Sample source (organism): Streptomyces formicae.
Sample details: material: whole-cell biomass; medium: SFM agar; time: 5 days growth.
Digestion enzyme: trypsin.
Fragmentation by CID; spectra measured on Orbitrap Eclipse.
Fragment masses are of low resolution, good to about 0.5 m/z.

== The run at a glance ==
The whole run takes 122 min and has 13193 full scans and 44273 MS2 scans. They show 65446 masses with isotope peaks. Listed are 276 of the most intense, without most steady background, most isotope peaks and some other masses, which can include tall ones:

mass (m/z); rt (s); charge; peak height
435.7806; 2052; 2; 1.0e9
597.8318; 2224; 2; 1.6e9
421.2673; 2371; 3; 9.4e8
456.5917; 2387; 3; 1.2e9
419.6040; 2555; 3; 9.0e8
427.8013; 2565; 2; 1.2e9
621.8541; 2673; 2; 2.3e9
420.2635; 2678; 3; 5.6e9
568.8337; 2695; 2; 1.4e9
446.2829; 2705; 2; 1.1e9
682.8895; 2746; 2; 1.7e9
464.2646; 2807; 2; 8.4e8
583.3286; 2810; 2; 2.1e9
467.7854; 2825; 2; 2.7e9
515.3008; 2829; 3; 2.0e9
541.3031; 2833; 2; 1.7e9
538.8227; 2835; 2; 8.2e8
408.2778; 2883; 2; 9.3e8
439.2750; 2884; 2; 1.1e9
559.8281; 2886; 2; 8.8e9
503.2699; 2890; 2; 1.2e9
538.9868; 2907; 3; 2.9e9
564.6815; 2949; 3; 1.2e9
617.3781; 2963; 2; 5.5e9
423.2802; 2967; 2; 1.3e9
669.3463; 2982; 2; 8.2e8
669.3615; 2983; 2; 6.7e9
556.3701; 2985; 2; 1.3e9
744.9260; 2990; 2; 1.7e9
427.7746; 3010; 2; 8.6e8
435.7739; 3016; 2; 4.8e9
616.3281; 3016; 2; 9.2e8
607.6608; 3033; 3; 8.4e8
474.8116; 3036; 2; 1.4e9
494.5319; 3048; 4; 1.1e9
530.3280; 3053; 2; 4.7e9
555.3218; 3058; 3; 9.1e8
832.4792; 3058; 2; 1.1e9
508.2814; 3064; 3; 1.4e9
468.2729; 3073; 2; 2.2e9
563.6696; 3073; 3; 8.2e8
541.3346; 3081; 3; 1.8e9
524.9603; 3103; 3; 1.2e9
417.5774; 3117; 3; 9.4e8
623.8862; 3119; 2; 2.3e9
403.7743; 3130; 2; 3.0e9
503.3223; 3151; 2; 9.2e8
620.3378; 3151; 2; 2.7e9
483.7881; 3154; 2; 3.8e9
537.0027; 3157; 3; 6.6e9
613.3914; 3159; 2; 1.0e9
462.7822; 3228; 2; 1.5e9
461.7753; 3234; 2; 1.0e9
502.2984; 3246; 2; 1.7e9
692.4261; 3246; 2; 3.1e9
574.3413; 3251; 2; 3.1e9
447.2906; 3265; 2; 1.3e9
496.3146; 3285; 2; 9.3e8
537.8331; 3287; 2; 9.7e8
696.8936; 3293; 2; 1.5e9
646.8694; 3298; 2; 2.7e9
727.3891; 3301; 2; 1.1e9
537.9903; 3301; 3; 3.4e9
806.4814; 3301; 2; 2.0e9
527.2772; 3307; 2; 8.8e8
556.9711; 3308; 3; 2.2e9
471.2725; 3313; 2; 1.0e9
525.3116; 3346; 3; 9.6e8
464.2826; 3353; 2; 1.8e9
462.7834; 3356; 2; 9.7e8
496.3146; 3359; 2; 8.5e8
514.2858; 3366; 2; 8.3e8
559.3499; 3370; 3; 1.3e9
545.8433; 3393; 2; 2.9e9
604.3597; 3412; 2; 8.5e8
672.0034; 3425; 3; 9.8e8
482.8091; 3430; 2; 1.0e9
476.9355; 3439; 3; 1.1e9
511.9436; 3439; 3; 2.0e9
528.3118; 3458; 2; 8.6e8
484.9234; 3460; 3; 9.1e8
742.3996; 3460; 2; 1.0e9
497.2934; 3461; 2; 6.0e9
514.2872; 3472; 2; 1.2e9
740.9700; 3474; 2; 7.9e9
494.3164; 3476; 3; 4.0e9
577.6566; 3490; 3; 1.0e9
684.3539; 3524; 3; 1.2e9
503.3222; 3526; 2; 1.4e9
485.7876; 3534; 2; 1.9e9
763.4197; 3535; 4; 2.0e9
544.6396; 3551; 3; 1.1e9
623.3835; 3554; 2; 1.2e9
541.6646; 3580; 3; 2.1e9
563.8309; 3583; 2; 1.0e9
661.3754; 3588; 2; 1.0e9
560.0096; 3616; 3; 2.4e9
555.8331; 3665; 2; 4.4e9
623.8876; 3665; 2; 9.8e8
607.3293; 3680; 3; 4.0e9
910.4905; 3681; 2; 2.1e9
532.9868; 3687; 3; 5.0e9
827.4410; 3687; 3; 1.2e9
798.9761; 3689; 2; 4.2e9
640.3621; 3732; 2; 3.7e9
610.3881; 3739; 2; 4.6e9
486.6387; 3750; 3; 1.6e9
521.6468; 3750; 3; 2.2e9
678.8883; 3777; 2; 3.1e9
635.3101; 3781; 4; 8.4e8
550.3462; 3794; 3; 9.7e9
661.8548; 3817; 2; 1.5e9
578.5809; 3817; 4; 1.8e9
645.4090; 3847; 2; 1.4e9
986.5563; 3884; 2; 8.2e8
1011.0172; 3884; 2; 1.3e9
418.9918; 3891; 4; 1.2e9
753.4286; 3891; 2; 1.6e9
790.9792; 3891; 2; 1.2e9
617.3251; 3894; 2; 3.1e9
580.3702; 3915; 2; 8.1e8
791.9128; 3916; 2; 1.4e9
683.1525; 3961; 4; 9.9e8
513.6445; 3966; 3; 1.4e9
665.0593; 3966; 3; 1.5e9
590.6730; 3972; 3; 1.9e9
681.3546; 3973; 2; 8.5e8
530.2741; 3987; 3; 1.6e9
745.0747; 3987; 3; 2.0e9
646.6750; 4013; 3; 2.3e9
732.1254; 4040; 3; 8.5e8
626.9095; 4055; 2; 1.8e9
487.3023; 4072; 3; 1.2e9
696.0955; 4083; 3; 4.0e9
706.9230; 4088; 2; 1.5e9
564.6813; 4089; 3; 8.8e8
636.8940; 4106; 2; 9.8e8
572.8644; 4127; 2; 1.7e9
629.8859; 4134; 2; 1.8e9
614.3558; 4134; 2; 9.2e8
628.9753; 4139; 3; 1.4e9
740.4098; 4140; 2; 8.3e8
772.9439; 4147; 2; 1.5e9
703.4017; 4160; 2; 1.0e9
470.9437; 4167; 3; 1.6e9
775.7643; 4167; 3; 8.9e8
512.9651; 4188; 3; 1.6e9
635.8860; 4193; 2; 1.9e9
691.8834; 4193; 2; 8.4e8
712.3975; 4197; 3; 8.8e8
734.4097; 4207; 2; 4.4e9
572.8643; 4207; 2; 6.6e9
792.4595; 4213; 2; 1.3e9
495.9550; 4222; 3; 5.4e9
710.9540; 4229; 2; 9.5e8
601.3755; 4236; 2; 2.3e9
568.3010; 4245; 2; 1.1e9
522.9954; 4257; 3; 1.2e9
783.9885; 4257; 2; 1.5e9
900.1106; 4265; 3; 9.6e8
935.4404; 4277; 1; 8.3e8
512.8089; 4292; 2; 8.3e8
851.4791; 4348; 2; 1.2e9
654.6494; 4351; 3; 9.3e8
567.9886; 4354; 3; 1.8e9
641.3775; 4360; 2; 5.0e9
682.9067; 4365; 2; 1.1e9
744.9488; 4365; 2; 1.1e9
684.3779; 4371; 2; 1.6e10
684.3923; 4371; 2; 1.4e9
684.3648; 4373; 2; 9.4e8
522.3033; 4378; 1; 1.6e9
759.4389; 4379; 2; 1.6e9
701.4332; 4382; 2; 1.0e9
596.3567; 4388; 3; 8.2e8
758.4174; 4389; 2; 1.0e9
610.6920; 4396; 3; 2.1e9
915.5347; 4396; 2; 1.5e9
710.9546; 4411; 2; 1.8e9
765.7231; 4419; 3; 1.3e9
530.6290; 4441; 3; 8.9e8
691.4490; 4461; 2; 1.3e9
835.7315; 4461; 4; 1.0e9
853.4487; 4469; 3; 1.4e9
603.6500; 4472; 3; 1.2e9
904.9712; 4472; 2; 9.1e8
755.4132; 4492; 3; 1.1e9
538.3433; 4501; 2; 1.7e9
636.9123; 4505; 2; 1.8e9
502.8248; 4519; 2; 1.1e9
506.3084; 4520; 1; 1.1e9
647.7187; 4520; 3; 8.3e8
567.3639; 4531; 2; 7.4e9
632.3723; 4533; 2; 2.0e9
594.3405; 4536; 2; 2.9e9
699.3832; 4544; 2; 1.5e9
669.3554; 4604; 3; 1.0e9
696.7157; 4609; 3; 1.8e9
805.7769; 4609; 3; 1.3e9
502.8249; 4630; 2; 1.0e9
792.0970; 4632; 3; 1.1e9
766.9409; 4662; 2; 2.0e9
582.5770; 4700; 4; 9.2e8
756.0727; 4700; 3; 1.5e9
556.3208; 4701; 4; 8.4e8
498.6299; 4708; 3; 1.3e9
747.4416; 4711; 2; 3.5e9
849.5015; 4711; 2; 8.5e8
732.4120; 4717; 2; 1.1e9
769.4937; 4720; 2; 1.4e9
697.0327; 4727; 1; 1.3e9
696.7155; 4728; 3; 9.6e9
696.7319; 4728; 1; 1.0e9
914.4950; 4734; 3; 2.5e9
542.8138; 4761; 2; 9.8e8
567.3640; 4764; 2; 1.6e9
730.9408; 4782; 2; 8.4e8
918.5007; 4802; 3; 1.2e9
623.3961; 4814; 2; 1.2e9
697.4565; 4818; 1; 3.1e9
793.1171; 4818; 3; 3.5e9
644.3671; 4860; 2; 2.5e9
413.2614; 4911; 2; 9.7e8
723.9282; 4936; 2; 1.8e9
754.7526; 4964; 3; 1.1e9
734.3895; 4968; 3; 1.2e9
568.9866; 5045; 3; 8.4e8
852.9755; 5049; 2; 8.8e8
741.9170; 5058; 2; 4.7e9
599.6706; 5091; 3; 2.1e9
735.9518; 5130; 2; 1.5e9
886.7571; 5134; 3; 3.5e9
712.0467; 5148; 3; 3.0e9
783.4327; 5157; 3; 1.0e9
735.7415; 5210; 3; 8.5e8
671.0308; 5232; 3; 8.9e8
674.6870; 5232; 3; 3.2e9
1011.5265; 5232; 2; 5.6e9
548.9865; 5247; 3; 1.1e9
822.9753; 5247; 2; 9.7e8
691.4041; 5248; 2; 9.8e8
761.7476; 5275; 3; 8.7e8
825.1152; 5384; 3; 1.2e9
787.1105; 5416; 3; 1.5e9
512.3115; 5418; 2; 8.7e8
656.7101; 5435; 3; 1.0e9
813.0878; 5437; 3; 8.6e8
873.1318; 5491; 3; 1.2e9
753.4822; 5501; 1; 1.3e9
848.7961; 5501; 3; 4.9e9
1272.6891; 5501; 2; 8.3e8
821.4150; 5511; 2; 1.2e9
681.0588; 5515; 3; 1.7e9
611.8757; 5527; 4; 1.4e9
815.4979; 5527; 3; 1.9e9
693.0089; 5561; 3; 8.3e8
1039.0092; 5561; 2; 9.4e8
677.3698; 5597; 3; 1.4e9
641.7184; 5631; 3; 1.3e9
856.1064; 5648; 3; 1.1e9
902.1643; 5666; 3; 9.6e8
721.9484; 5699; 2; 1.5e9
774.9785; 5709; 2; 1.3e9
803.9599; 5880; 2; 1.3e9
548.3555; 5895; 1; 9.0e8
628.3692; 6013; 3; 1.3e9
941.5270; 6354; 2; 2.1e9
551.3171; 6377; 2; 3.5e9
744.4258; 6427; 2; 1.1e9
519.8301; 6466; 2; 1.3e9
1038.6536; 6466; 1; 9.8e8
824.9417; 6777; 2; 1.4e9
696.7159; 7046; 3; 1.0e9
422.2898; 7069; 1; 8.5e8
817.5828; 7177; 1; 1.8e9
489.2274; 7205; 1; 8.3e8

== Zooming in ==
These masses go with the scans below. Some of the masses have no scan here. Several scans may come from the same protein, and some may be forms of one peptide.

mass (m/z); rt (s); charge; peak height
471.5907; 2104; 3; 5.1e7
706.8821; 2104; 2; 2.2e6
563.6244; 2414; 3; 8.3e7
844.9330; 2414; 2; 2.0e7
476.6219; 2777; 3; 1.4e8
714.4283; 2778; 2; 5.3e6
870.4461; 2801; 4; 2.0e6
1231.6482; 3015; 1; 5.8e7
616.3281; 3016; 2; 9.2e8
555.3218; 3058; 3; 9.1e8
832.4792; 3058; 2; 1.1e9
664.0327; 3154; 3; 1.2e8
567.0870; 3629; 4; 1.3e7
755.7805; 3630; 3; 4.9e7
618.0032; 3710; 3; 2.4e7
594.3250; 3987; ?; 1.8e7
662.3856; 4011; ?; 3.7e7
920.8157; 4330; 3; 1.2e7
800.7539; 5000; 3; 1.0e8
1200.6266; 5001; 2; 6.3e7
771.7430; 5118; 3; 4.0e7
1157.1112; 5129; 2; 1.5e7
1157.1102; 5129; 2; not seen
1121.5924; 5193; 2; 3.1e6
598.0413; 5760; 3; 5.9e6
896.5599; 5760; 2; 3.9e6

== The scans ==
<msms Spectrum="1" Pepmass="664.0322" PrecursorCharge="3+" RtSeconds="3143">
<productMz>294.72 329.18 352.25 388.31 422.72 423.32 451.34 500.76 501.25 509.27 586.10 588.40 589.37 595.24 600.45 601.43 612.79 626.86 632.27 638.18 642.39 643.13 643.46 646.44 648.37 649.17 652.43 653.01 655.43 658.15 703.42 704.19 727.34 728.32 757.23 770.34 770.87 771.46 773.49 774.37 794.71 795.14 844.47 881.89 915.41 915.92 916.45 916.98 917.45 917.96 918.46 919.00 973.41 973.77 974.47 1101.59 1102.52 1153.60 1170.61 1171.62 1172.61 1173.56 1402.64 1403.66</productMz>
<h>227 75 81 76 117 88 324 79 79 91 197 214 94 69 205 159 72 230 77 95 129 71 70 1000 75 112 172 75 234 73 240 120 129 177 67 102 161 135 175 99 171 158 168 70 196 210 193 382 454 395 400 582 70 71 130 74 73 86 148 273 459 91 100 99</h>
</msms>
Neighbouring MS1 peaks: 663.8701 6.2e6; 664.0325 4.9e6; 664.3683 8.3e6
Peak labels:
- y1, 451.34
- y2, 588.40
- y2++, 294.72
- y3, 703.42
- y3++, 352.25
- y6++, 509.27
- b6, 773.49
- b7, 844.47
- b7++, 422.72
- b8, 973.41
- b9, 1101.59
- b12, 1402.64
- b13++, 770.87
- y8-H2O++, 600.45
- b5-H2O, 642.39
- b10-H2O, 1170.61
- b10-NH3, 1171.62
- precursor-H2O+++, 658.15
- y2 M+1, 589.37
- b6 M+1, 774.37
- b12 M+1, 1403.66
Proposed peptides:
* [TMTpro]-GGPGSIAEQSVN[Deamidated]HK[TMTpro] - high, 99%

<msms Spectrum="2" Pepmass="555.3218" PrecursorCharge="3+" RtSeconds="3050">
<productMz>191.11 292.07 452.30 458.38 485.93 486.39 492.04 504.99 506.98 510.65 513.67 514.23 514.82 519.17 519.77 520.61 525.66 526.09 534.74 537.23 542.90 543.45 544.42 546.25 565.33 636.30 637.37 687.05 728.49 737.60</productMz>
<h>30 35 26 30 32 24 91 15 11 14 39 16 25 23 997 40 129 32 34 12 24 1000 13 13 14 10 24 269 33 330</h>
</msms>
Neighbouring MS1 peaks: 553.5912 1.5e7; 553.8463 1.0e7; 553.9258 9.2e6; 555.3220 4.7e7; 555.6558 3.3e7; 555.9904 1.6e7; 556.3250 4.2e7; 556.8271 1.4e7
Peak labels:
- y2, 191.11
- y3, 292.07
- y7, 636.30
- b7++, 637.37
- b8++, 687.05
- b9-H2O++, 728.49
- b1 or b9++, 737.60
Proposed peptides:
* [TMTpro]-K[TMTpro]GYATGSVTTA - high, 99%

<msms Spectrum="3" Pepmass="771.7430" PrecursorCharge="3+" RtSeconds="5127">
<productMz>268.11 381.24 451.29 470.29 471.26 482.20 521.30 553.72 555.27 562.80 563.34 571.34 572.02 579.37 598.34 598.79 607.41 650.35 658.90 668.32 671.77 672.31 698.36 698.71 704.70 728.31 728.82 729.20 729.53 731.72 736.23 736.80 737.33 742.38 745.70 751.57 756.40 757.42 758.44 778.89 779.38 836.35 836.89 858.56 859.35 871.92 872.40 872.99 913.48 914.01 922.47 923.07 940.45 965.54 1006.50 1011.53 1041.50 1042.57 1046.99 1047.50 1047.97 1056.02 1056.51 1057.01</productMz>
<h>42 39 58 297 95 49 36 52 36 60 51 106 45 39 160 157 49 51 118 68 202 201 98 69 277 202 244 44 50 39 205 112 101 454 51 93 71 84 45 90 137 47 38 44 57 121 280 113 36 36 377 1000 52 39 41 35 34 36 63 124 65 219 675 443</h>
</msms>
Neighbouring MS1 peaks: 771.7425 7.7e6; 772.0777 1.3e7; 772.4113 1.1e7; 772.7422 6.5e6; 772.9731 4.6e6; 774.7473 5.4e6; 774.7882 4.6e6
Peak labels:
- y5, 470.29
- y6, 571.34
- y8, 757.42
- y9, 858.56
- b7, 940.45
- b8, 1041.50
- b10++, 607.41
- b11++, 671.77
- b12++, 728.82
- b13++, 779.38
- b15++, 872.40
- b16++, 922.47
- b18++, 1006.50
- b19++, 1056.51
- b10-H2O++, 598.34
- y5 M+1, 471.26
- y8 M+1, 758.44
Proposed peptides:
* [TMTpro]-GYATGSVTTAELTDATPAVLA - fairly high, 90%

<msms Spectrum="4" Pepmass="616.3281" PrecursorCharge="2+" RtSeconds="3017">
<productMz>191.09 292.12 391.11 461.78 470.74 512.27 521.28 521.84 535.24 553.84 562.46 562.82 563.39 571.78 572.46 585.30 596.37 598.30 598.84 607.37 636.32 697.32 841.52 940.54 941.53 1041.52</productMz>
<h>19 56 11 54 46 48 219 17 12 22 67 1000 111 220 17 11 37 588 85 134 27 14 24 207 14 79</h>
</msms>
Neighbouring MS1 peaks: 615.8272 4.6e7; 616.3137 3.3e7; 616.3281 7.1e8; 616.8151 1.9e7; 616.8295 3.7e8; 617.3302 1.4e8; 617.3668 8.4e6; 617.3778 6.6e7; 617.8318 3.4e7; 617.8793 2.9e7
Compared with scan 2, this peptide measures about 432.30 Da lighter. Shared peaks include scan 2's y2, y3 and y7.
Peak labels:
- y2, 191.09
- y3, 292.12
- y6, 535.24
- y7, 636.32
- b3, 596.37
- b6, 841.52
- b7, 940.54
- b8, 1041.52
- precursor-H2O++, 607.37
- b7 M+1, 941.53
Proposed peptides:
* [TMTpro]-GYATGSVTTA - fairly high, 90%

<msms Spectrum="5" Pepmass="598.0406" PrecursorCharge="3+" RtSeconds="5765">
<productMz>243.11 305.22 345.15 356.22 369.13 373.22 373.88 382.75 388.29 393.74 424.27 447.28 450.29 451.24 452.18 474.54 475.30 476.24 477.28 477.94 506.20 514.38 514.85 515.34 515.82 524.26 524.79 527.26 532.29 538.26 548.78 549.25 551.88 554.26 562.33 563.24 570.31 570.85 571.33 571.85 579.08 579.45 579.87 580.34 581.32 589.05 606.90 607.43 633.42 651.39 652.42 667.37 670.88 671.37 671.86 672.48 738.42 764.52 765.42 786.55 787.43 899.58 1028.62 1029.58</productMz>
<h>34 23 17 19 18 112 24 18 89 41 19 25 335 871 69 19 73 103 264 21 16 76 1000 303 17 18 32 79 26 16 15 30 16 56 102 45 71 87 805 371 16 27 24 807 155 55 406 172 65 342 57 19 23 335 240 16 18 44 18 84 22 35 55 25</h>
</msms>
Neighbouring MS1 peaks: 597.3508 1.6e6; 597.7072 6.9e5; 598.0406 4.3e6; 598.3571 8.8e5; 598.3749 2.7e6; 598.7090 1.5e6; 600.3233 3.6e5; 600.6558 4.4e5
Peak labels:
- y1, 451.24
- y2, 580.34
- y3, 651.39
- y4, 764.52
- b2, 475.30
- b5, 786.55
- b5++, 393.74
- b6, 899.58
- b6++, 450.29
- b7, 1028.62
- b7++, 514.85
- b8++, 571.33
- b9++, 606.90
- b10++, 671.37
- y3-H2O, 633.42
- b3-H2O, 554.26
- y2-H2O or b8-H2O++, 562.33
- y1 M+1, 452.18
- y2 M+1, 581.32
- y3 M+1, 652.42
- y4 M+1, 765.42
- b5 M+1, 787.43
- b7 M+1, 1029.58
Proposed peptides:
* [TMTpro]-AVPTILELAQ[Deamidated]K[TMTpro] - high, 99%

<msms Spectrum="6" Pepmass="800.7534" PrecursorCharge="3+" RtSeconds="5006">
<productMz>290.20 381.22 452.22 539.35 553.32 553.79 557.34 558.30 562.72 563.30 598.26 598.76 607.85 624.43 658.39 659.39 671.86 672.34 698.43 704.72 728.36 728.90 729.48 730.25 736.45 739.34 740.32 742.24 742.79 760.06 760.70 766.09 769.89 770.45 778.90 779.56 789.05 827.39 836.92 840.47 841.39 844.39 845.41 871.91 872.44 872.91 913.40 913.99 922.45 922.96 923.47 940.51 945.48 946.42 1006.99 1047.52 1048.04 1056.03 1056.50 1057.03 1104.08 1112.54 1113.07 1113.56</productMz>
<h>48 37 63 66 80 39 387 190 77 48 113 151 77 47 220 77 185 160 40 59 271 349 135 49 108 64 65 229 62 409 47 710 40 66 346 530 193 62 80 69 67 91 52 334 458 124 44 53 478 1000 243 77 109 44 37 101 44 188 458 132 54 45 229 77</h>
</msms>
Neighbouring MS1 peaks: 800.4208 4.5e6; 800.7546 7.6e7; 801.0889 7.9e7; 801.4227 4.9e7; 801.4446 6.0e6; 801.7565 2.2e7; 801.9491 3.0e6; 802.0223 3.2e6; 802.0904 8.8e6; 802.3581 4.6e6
Relative to scan 3, this peptide measures about 87.03 Da heavier. Shared peaks include that scan's b7, b11++, b12++, b13++, b15++, b16++ and b19++. Shifted by that mass: scan 3's y5 to 557.34 (y6 here), y6 to 658.39 (y7 here), y8 to 844.39 (y9 here), y9 to 945.48 (y10 here).
Peak labels:
- y3, 290.20
- y6, 557.34
- y7, 658.39
- y9, 844.39
- y10, 945.48
- b7, 940.51
- b11++, 671.86
- b12++, 728.36
- b13++, 778.90
- b14++, 836.92
- b15++, 872.44
- b16++, 922.96
- b19++, 1056.50
- b20++, 1113.07
- y6-H2O, 539.35
- b5-H2O, 736.45
- y6 M+1, 558.30
- y7 M+1, 659.39
- y9 M+1, 845.41
- y10 M+1, 946.42
Proposed peptides:
* [TMTpro]-GYATGSVTTAELTDATPAVLAS - fairly high, 90%

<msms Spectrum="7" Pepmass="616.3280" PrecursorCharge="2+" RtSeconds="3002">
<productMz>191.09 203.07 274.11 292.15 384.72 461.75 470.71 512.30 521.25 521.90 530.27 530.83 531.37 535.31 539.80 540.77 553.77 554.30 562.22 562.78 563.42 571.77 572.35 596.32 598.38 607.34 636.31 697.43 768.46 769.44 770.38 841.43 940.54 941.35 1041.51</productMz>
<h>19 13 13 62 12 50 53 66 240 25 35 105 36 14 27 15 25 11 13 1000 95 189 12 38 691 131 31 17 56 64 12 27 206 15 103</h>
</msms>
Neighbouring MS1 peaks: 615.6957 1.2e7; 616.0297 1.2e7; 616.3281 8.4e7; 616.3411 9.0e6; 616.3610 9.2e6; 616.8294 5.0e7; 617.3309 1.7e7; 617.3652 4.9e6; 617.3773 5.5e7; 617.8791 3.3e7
The same precursor as scan 4 and at about the same time. Shared peaks include that scan's b3, b6, b7, b8, y2, y3 and y7.
Peak labels:
- y2, 191.09
- y3, 292.15
- y7, 636.31
- b3, 596.32
- b6, 841.43
- b7, 940.54
- b8, 1041.51
- precursor-H2O++, 607.34
- b7 M+1, 941.35
Proposed peptides:
* [TMTpro]-GYATGSVTTA - fairly high, 90%

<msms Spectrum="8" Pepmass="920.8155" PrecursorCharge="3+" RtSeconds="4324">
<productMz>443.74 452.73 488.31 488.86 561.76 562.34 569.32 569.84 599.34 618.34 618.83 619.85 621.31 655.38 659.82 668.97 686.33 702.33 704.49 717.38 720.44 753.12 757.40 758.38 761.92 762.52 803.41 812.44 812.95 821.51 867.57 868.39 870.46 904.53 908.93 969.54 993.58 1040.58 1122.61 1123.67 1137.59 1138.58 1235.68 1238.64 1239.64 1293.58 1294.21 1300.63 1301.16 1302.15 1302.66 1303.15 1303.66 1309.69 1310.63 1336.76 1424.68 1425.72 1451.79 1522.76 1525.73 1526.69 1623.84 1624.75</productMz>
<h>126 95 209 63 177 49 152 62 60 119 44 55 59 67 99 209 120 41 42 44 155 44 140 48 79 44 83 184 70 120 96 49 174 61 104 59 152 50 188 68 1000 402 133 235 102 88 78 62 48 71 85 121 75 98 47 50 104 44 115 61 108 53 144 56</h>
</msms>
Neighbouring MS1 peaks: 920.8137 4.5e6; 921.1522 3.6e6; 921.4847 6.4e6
Peak labels:
- y5, 599.34
- y6, 686.33
- y7, 757.40
- y8, 870.46
- y9, 969.54
- y10, 1040.58
- y11, 1137.59
- y11++, 569.32
- y12, 1238.64
- y12++, 619.85
- y13, 1309.69
- y13++, 655.38
- y14, 1424.68
- y15, 1525.73
- b4, 621.31
- b5, 720.44
- b6, 821.51
- b8, 993.58
- b9, 1122.61
- b10, 1235.68
- b10++, 618.34
- b11, 1336.76
- b12, 1451.79
- b13, 1522.76
- b13++, 761.92
- b14, 1623.84
- b14++, 812.44
- b24++, 1293.58
- b5-H2O, 702.33
- b7-H2O, 904.53
- b12-H2O++, 717.38
- b14-H2O++ or b6-H2O, 803.41
- y7 M+1, 758.38
- b9 M+1, 1123.67
- y11 M+1, 1138.58
- y12 M+1, 1239.64
- y13 M+1, 1310.63
- y14 M+1, 1425.72
- y15 M+1, 1526.69
- b14 M+1, 1624.75
Proposed peptides:
* [TMTpro]-ATGSVTTAELTDATPAVLASHATDR - high, 99%

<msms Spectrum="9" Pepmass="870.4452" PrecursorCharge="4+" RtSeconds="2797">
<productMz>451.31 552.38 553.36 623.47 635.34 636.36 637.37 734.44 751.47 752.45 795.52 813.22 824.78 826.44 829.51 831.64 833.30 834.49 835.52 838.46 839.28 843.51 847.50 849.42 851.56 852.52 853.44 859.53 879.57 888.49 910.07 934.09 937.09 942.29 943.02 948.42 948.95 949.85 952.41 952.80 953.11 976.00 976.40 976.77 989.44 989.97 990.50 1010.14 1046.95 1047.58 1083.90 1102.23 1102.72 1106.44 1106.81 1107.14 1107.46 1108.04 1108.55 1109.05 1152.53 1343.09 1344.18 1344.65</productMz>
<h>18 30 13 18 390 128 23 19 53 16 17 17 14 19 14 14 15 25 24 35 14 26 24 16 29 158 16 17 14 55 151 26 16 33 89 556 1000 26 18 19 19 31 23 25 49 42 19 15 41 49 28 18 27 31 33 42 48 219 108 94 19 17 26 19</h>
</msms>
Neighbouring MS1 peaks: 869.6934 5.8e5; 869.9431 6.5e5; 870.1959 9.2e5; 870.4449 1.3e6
Peak labels:
- y2, 552.38
- y4, 751.47
- y24+++, 948.95
- b4, 635.34
- b19++, 1108.55
- b24+++, 910.07
- b6-NH3, 843.51
- y2 M+1, 553.36
- b4 M+1, 636.36
- y4 M+1, 752.45
Proposed peptides:
* [TMTpro]-GGTDPQRC[Carbamidomethyl]TTSNPGRPAGTPALDDQATK[TMTpro] picked at isotope +1 - low, 60%
* [TMTpro]-GGTDPQRC[Carbamidomethyl]TTSN[Deamidated]PGRPAGTPALDDQATK[TMTpro] - very low, 15%
* anything else - very low, 25%

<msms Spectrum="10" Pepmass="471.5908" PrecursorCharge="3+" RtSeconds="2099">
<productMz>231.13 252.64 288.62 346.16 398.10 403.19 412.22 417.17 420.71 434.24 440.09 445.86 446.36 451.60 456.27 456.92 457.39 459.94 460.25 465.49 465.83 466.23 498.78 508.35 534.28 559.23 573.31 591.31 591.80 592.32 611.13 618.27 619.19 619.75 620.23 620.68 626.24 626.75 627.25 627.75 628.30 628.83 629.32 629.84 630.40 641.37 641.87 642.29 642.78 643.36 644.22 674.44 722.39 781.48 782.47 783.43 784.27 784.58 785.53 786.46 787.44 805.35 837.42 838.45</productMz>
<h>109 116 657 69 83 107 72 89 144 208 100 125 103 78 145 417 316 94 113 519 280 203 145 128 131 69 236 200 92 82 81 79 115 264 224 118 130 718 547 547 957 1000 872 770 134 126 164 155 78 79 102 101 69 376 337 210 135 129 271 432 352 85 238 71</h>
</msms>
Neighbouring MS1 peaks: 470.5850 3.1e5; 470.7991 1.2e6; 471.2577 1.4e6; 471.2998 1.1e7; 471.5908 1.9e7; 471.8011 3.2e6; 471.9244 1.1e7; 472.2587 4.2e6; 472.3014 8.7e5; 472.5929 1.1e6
Peak labels:
- y3, 346.16
- y4, 417.17
- y6, 573.31
- y7, 674.44
- y8, 837.42
- b1++, 231.13
- b2++, 288.62
- b4++, 420.71
- b6++, 498.78
- b7++, 534.28
- b8++, 591.31
- b9++, 619.75
- b2-NH3, 559.23
- b3-NH3, 722.39
- precursor-H2O+++, 465.49
- y8 M+1, 838.45
Proposed peptides:
* [TMTpro]-RDYTVGANGR - high, 99%

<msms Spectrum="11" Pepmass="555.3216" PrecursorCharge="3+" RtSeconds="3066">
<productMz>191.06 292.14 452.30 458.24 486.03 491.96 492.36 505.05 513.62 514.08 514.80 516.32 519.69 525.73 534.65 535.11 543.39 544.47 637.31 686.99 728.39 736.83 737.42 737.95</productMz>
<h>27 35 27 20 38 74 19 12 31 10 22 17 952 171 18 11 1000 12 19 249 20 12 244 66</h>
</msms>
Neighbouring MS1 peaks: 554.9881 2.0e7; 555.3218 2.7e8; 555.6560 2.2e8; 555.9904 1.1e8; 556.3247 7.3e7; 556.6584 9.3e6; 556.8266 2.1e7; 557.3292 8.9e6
The same precursor as scan 2 and at about the same time. Recurring here: scan 2's b8++, y2 and y3.
Peak labels:
- y2, 191.06
- y3, 292.14
- b8++, 686.99
- b9-H2O++, 728.39
- b1 or b9++, 737.42
Proposed peptides:
* [TMTpro]-K[TMTpro]GYATGSVTTA - high, 99%

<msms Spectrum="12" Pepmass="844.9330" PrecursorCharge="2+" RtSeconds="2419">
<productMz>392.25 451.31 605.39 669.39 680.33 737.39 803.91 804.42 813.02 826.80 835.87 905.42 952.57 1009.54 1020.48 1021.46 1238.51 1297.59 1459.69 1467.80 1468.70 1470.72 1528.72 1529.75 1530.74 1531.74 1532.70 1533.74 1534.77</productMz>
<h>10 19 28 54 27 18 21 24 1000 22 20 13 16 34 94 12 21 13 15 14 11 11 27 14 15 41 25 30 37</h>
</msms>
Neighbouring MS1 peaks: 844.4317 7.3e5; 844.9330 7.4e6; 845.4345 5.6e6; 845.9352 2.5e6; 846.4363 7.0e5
Peak labels:
- y1, 451.31
- y3, 669.39
- y7, 1009.54
- b1, 392.25
- b3, 680.33
- b4, 737.39
- b6, 905.42
- b7, 1020.48
- b9, 1238.51
- b7 M+1, 1021.46
Proposed peptides:
* [TMTpro]-SC[Carbamidomethyl]QGPADM[Oxidation]AK[TMTpro] - high, 99%

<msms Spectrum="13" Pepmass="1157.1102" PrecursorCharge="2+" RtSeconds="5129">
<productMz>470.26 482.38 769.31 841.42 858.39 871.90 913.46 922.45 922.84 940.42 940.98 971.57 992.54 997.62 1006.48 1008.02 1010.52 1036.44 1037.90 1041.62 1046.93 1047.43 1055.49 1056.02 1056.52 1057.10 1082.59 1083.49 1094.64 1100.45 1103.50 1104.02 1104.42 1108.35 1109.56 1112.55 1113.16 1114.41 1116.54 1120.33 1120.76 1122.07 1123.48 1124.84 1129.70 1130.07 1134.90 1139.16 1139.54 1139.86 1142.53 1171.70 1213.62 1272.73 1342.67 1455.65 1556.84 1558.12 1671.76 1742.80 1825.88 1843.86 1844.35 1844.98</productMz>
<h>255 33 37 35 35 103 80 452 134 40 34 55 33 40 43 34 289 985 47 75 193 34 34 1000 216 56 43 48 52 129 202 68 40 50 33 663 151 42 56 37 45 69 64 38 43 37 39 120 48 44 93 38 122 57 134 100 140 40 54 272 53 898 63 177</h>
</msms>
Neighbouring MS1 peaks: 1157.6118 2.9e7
Same neutral mass as scan 3, at another charge and at about the same time. The peaks in common include scan 3's b7, b8, y5 and y9.
Peak labels:
- y5, 470.26
- y9, 858.39
- y10, 971.57
- y11, 1100.45
- y12, 1171.70
- y13, 1272.73
- b6, 841.42
- b7, 940.42
- b8, 1041.62
- b9, 1142.53
- b10, 1213.62
- b11, 1342.67
- b12, 1455.65
- b13, 1556.84
- b14, 1671.76
- b15, 1742.80
- b16, 1843.86
- y11-H2O, 1082.59
- b7-H2O, 922.45
- b16-H2O, 1825.88
Proposed peptides:
* [TMTpro]-GYATGSVTTAELTDATPAVLA - high, 99%

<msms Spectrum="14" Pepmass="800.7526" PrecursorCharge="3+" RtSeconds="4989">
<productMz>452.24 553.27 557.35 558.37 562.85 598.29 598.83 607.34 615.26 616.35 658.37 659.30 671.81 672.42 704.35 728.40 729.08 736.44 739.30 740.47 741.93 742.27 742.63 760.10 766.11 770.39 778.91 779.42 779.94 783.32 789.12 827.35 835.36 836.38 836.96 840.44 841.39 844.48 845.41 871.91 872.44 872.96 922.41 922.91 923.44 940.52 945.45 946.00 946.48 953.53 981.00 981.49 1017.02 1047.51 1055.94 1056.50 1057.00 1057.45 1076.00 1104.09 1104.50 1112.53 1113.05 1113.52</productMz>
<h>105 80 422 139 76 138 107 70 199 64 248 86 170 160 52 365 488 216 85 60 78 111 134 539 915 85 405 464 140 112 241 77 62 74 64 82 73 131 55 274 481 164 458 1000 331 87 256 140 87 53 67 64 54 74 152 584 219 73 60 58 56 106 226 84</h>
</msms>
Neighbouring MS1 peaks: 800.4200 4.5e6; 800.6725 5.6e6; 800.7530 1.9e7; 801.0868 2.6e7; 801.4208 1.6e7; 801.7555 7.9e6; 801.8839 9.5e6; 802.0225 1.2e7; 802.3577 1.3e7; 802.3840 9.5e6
Same precursor as scan 6 and at about the same time. Shared peaks include that scan's b13++, b16++, b19++, b20++, y6, y7, y9 and y10.
Peak labels:
- y6, 557.35
- y7, 658.37
- y9, 844.48
- y10, 945.45
- b7, 940.52
- b11++, 671.81
- b12++, 728.40
- b13++, 778.91
- b14++, 836.38
- b15++, 871.91
- b16++, 922.91
- b19++, 1056.50
- b20++, 1113.05
- b5-H2O, 736.44
- y6 M+1, 558.37
- y7 M+1, 659.30
- y9 M+1, 845.41
Proposed peptides:
* [TMTpro]-GYATGSVTTAELTDATPAVLAS - fairly high, 90%

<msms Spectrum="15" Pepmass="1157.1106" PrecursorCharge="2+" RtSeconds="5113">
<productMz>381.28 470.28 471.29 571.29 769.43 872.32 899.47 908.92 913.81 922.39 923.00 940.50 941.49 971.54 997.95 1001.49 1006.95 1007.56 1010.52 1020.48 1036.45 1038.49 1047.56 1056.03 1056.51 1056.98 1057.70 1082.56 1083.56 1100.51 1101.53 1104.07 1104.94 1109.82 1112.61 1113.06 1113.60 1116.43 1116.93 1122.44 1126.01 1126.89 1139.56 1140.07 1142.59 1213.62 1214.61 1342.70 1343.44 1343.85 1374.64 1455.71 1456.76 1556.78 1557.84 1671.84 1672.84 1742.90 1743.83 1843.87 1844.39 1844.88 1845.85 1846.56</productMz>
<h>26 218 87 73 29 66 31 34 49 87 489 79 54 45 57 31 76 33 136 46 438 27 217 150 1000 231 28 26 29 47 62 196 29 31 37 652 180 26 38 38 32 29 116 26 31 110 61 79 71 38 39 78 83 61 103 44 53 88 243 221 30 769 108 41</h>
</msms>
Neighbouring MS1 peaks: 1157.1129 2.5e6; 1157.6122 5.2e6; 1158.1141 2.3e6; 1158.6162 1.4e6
The same neutral mass as scan 3, in a different charge state and at about the same time. Recurring here: that scan's b7, y5 and y6.
Peak labels:
- y5, 470.28
- y6, 571.29
- y10, 971.54
- y11, 1100.51
- b7, 940.50
- b9, 1142.59
- b10, 1213.62
- b11, 1342.70
- b12, 1455.71
- b13, 1556.78
- b14, 1671.84
- b15, 1742.90
- b16, 1843.87
- y11-H2O, 1082.56
- b7-H2O, 922.39
- y5 M+1, 471.29
- b7 M+1, 941.49
- b10 M+1, 1214.61
- b12 M+1, 1456.76
- b14 M+1, 1672.84
Proposed peptides:
* [TMTpro]-GYATGSVTTAELTDATPAVLA - fairly high, 90%

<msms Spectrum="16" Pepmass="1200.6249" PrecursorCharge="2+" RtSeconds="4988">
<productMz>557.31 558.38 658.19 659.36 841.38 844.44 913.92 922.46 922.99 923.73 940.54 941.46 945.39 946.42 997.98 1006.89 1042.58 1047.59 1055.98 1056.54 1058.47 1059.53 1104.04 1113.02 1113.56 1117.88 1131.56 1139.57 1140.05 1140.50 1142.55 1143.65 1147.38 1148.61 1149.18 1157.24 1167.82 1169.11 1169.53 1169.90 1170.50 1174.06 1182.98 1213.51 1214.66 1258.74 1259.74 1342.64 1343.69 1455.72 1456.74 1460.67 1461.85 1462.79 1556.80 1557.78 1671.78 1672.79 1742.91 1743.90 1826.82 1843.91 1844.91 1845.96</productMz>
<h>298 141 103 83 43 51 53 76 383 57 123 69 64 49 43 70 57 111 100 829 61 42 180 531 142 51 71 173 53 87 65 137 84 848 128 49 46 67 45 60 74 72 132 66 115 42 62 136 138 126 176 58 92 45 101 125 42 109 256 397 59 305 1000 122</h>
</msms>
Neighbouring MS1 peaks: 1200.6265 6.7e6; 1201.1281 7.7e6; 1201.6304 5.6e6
The same neutral mass as scan 14, in a different charge state and at about the same time. The peaks in common include scan 14's b7, y6, y7, y9 and y10.
Peak labels:
- y6, 557.31
- y7, 658.19
- y9, 844.44
- y10, 945.39
- y11, 1058.47
- y13, 1258.74
- y15, 1460.67
- b6, 841.38
- b7, 940.54
- b9, 1142.55
- b10, 1213.51
- b11, 1342.64
- b12, 1455.72
- b13, 1556.80
- b14, 1671.78
- b15, 1742.91
- b16, 1843.91
- y12-H2O, 1169.53
- b7-H2O, 922.46
- y6 M+1, 558.38
- b7 M+1, 941.46
- y10 M+1, 946.42
- y11 M+1, 1059.53
- b11 M+1, 1343.69
Proposed peptides:
* [TMTpro]-GYATGSVTTAELTDATPAVLAS - fairly high, 90%

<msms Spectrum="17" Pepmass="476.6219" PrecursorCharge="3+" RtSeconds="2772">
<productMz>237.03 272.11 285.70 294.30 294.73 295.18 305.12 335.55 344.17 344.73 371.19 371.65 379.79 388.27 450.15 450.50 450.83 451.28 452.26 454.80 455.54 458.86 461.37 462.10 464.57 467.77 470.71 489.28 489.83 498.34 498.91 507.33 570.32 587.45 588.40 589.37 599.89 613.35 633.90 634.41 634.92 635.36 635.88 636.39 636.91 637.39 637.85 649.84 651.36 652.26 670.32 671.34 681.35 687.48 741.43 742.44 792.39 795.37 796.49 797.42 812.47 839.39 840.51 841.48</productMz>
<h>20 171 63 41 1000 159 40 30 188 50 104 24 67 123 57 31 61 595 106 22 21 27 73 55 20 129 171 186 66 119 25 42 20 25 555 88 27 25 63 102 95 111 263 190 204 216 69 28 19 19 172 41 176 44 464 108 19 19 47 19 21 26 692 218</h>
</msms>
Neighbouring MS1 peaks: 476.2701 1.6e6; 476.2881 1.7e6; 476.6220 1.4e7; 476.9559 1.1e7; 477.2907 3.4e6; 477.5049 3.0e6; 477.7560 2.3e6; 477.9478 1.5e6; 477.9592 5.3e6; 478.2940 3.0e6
Peak labels:
- y1, 451.28
- y2, 588.40
- y2++, 294.73
- y3, 687.48
- y3++, 344.17
- y4++, 379.79
- y5++, 461.37
- b2, 507.33
- b3, 670.32
- b4, 741.43
- b4++, 371.19
- b5, 840.51
- b6++ or b2-H2O, 489.28
- precursor-H2O+++, 470.71
- y1 M+1, 452.26
- y2 M+1, 589.37
- b3 M+1, 671.34
- b4 M+1, 742.44
- b5 M+1, 841.48
Proposed peptides:
* [TMTpro]-TTYAVHK[TMTpro] - high, 99%

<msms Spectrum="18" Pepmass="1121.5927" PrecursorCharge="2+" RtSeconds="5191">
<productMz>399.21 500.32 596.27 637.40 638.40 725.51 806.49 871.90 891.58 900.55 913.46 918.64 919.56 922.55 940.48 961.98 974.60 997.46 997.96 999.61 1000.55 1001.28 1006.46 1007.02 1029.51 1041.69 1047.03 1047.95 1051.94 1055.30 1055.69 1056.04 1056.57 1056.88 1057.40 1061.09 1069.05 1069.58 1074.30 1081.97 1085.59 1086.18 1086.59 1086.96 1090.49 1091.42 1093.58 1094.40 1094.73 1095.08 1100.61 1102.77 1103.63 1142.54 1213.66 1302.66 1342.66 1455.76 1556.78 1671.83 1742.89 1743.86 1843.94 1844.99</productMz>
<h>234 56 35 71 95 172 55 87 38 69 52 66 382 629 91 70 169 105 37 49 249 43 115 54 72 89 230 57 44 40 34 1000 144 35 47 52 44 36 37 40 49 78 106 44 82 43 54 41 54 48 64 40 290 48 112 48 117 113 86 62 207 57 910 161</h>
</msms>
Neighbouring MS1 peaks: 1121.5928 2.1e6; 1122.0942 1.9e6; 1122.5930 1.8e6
Compared with scan 13, this peptide measures about 71.04 Da lighter. The peaks in common include scan 13's b9, b10, b11, b12, b13, b14, b15 and b16. Shifted by that mass: scan 13's y5 to 399.21 (y4 here), y10 to 900.55 (y9 here), y11 to 1029.51 (y10 here), y12 to 1100.61 (y11 here).
Peak labels:
- y4, 399.21
- y5, 500.32
- y9, 900.55
- y10, 1029.51
- y11, 1100.61
- y13, 1302.66
- b3, 596.27
- b7, 940.48
- b8, 1041.69
- b9, 1142.54
- b10, 1213.66
- b11, 1342.66
- b12, 1455.76
- b13, 1556.78
- b14, 1671.83
- b15, 1742.89
- b16, 1843.94
- b7-H2O, 922.55
- b15 M+1, 1743.86
- b16 M+1, 1844.99
Proposed peptides:
* [TMTpro]-GYATGSVTTAELTDATPAVL - high, 99%

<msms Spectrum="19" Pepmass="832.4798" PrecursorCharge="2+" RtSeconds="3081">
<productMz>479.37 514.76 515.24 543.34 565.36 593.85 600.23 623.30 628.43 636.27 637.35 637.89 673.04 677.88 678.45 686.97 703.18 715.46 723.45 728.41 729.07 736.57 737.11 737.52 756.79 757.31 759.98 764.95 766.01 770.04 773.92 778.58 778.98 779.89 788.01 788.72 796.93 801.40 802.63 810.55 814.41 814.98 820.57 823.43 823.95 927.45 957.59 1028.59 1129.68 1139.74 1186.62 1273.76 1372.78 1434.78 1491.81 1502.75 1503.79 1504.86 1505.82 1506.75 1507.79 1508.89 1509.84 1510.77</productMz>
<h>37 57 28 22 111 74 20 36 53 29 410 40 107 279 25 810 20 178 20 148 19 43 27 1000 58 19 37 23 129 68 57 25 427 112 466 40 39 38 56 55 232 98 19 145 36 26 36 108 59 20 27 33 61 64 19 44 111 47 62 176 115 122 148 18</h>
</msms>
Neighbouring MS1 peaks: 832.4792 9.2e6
Same neutral mass as scan 2, at another charge. Recurring here: scan 2's b7++, b8++ and y7.
Peak labels:
- y7, 636.27
- y10, 927.45
- b1, 737.52
- b3, 957.59
- b4, 1028.59
- b5, 1129.68
- b5++, 565.36
- b6, 1186.62
- b7, 1273.76
- b7++, 637.35
- b8, 1372.78
- b8++, 686.97
- b10++, 788.01
- b10-H2O++, 778.98
- precursor-H2O++, 823.43
Proposed peptides:
* [TMTpro]-K[TMTpro]GYATGSVTTA - high, 99%

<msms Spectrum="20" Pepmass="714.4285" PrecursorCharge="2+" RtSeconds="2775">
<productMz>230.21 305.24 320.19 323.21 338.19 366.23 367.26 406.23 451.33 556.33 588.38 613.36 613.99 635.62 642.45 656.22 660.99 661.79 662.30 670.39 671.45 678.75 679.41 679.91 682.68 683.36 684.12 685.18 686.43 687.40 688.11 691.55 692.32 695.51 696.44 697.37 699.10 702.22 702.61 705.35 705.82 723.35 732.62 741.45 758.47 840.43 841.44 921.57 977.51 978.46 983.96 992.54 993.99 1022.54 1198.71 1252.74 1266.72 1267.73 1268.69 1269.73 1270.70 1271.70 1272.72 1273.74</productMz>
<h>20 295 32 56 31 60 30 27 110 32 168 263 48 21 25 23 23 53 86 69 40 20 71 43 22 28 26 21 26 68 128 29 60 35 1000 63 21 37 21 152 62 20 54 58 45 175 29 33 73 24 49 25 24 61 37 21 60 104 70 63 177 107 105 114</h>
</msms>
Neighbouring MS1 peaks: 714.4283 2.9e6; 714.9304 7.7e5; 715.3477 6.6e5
Same neutral mass as scan 17, in a different charge state and at about the same time. Recurring here: that scan's b5, y1, y2 and y3.
Peak labels:
- y1, 451.33
- y2, 588.38
- y3, 687.40
- y4, 758.47
- y5, 921.57
- y6, 1022.54
- b1, 406.23
- b5, 840.43
- b6, 977.51
- b4-H2O, 723.35
- a3, 642.45
- precursor-H2O++, 705.35
- b5 M+1, 841.44
- b6 M+1, 978.46
Proposed peptides:
* [TMTpro]-TTYAVHK[TMTpro] - high, 99%

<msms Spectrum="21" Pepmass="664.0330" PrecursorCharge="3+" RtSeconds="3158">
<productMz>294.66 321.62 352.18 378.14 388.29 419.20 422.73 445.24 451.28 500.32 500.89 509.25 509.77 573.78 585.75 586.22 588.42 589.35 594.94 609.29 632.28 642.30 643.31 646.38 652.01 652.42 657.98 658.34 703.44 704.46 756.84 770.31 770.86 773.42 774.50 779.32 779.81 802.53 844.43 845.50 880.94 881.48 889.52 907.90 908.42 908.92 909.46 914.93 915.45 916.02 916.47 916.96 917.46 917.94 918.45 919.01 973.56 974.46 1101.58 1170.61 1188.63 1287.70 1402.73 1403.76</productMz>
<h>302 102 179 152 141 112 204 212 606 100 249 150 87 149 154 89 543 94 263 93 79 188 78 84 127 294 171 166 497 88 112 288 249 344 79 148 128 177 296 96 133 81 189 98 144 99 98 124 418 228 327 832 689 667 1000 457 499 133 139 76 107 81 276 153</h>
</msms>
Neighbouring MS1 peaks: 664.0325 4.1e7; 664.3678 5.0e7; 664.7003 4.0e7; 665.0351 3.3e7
The same precursor as scan 1 and at about the same time. Recurring here: that scan's b9, b12, y1, y2, y2++, y3, y3++ and y6++.
Peak labels:
- y1, 451.28
- y2, 588.42
- y2++, 294.66
- y3, 703.44
- y3++, 352.18
- y4, 802.53
- y5, 889.52
- y5++, 445.24
- y6++, 509.25
- y7++, 573.78
- y8++, 609.29
- b2, 419.20
- b6, 773.42
- b7, 844.43
- b7++, 422.73
- b8, 973.56
- b9, 1101.58
- b10, 1188.63
- b10++, 594.94
- b11, 1287.70
- b12, 1402.73
- b13++, 770.31
- b5-H2O, 642.30
- b10-H2O, 1170.61
- a5, 632.28
- precursor-H2O+++, 658.34
- y2 M+1, 589.35
- b5-H2O M+1, 643.31
- y3 M+1, 704.46
- b6 M+1, 774.50
- b7 M+1, 845.50
- b8 M+1, 974.46
- b12 M+1, 1403.76
Proposed peptides:
* [TMTpro]-GGPGSIAEQSVN[Deamidated]HK[TMTpro] - high, 99%

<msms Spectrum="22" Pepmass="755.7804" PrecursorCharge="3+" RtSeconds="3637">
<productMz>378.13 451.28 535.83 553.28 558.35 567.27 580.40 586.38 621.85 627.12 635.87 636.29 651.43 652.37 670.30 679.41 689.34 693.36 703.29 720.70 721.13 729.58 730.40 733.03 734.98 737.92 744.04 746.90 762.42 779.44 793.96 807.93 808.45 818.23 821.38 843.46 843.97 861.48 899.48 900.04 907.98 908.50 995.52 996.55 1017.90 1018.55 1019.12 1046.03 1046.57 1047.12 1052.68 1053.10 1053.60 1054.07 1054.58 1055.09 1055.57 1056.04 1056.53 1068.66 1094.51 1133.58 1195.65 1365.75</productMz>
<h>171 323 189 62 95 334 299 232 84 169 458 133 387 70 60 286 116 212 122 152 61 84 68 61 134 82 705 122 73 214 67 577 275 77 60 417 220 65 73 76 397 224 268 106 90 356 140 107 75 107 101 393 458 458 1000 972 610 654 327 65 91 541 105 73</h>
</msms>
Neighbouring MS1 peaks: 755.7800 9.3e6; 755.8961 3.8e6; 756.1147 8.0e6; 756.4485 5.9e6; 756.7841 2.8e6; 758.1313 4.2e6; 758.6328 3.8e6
Peak labels:
- y1, 451.28
- y2, 580.40
- y3, 651.43
- y4, 779.44
- y5, 908.50
- y6, 995.52
- y7, 1094.51
- y8, 1195.65
- y10, 1365.75
- b4++, 535.83
- b5++, 586.38
- b6++, 635.87
- b7++, 679.41
- b8++, 744.04
- b9++, 807.93
- b10++, 843.46
- b11++, 907.98
- y4-NH3, 762.42
- b4-H2O, 1052.68
- b6-H2O++, 627.12
- b8-H2O++, 734.98
- y3 M+1, 652.37
- y6 M+1, 996.55
Proposed peptides:
* [TMTpro]-YK[TMTpro]GLTVSEQAEK[TMTpro] - high, 99%

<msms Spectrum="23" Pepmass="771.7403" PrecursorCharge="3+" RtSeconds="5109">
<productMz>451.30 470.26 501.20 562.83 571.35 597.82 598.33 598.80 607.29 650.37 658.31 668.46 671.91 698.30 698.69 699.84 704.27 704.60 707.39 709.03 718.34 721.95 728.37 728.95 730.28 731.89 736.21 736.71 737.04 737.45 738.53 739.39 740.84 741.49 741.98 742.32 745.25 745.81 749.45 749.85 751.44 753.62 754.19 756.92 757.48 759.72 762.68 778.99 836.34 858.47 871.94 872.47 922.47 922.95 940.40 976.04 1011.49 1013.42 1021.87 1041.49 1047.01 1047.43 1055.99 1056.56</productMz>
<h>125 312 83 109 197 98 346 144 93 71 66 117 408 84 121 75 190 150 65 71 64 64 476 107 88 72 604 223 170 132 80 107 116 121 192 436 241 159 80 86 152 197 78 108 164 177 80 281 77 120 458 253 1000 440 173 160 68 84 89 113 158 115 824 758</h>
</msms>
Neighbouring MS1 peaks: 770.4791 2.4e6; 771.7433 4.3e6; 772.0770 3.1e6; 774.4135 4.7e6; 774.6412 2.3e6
Same neutral mass as scan 13, in a different charge state and at about the same time. The peaks in common include that scan's b7, b8, y5 and y9.
Peak labels:
- y5, 470.26
- y6, 571.35
- y8, 757.48
- y9, 858.47
- b7, 940.40
- b8, 1041.49
- b10++, 607.29
- b11++, 671.91
- b12++, 728.37
- b13++, 778.99
- b14++, 836.34
- b15++, 871.94
- b16++, 922.47
- b19++, 1055.99
- y8-H2O, 739.39
- b10-H2O++, 598.33
Proposed peptides:
* [TMTpro]-GYATGSVTTAELTDATPAVLA - fairly high, 90%

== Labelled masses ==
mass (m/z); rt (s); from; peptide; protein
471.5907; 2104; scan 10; [TMTpro]-RDYTVGANGR; Alkaline phosphatase (A0A291QCJ4)
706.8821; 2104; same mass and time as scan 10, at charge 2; [TMTpro]-RDYTVGANGR; Alkaline phosphatase (A0A291QCJ4)
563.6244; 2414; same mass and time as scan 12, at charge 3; [TMTpro]-SC[Carbamidomethyl]QGPADM[Oxidation]AK[TMTpro]; Alkaline phosphatase (A0A291QCJ4)
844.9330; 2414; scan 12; [TMTpro]-SC[Carbamidomethyl]QGPADM[Oxidation]AK[TMTpro]; Alkaline phosphatase (A0A291QCJ4)
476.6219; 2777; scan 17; [TMTpro]-TTYAVHK[TMTpro]; Alkaline phosphatase (A0A291QCJ4)
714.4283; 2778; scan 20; [TMTpro]-TTYAVHK[TMTpro]; Alkaline phosphatase (A0A291QCJ4)
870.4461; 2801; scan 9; [TMTpro]-GGTDPQRC[Carbamidomethyl]TTSNPGRPAGTPALDDQATK[TMTpro] picked at isotope +1 (uncertain); Alkaline phosphatase (A0A291QCJ4), if the peptide is right
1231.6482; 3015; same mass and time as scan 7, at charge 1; [TMTpro]-GYATGSVTTA; Alkaline phosphatase (A0A291QCJ4)
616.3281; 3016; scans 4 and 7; [TMTpro]-GYATGSVTTA; Alkaline phosphatase (A0A291QCJ4)
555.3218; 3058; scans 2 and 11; [TMTpro]-K[TMTpro]GYATGSVTTA; Alkaline phosphatase (A0A291QCJ4)
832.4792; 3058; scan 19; [TMTpro]-K[TMTpro]GYATGSVTTA; Alkaline phosphatase (A0A291QCJ4)
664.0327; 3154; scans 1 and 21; [TMTpro]-GGPGSIAEQSVN[Deamidated]HK[TMTpro]; Alkaline phosphatase (A0A291QCJ4)
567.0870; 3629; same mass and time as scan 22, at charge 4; [TMTpro]-YK[TMTpro]GLTVSEQAEK[TMTpro]; Alkaline phosphatase (A0A291QCJ4)
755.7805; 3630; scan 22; [TMTpro]-YK[TMTpro]GLTVSEQAEK[TMTpro]; Alkaline phosphatase (A0A291QCJ4)
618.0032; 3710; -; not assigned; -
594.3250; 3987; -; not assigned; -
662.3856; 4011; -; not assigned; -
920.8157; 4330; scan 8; [TMTpro]-ATGSVTTAELTDATPAVLASHATDR; Alkaline phosphatase (A0A291QCJ4)
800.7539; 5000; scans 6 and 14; [TMTpro]-GYATGSVTTAELTDATPAVLAS; Alkaline phosphatase (A0A291QCJ4)
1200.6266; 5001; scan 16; [TMTpro]-GYATGSVTTAELTDATPAVLAS; Alkaline phosphatase (A0A291QCJ4)
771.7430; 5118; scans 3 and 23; [TMTpro]-GYATGSVTTAELTDATPAVLA; Alkaline phosphatase (A0A291QCJ4)
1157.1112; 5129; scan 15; [TMTpro]-GYATGSVTTAELTDATPAVLA; Alkaline phosphatase (A0A291QCJ4)
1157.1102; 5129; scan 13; [TMTpro]-GYATGSVTTAELTDATPAVLA; Alkaline phosphatase (A0A291QCJ4)
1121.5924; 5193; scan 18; [TMTpro]-GYATGSVTTAELTDATPAVL; Alkaline phosphatase (A0A291QCJ4)
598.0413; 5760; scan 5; [TMTpro]-AVPTILELAQ[Deamidated]K[TMTpro]; Alkaline phosphatase (A0A291QCJ4)
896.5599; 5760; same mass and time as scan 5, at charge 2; [TMTpro]-AVPTILELAQ[Deamidated]K[TMTpro]; Alkaline phosphatase (A0A291QCJ4)

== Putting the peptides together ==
- Scans 1, 2, 3, 4, 5, 6, 7, 8, 10, 11, 12, 13, 14, 15, 16, 17, 18, 19, 20, 21, 22 and 23: 12 peptides of Alkaline phosphatase (KY5_4199c, A0A291QCJ4). These scans cover residues 71-80, 93-99, 136-184, 193-206 and 227-238 of its 461 residues. Scan 9 may belong here too.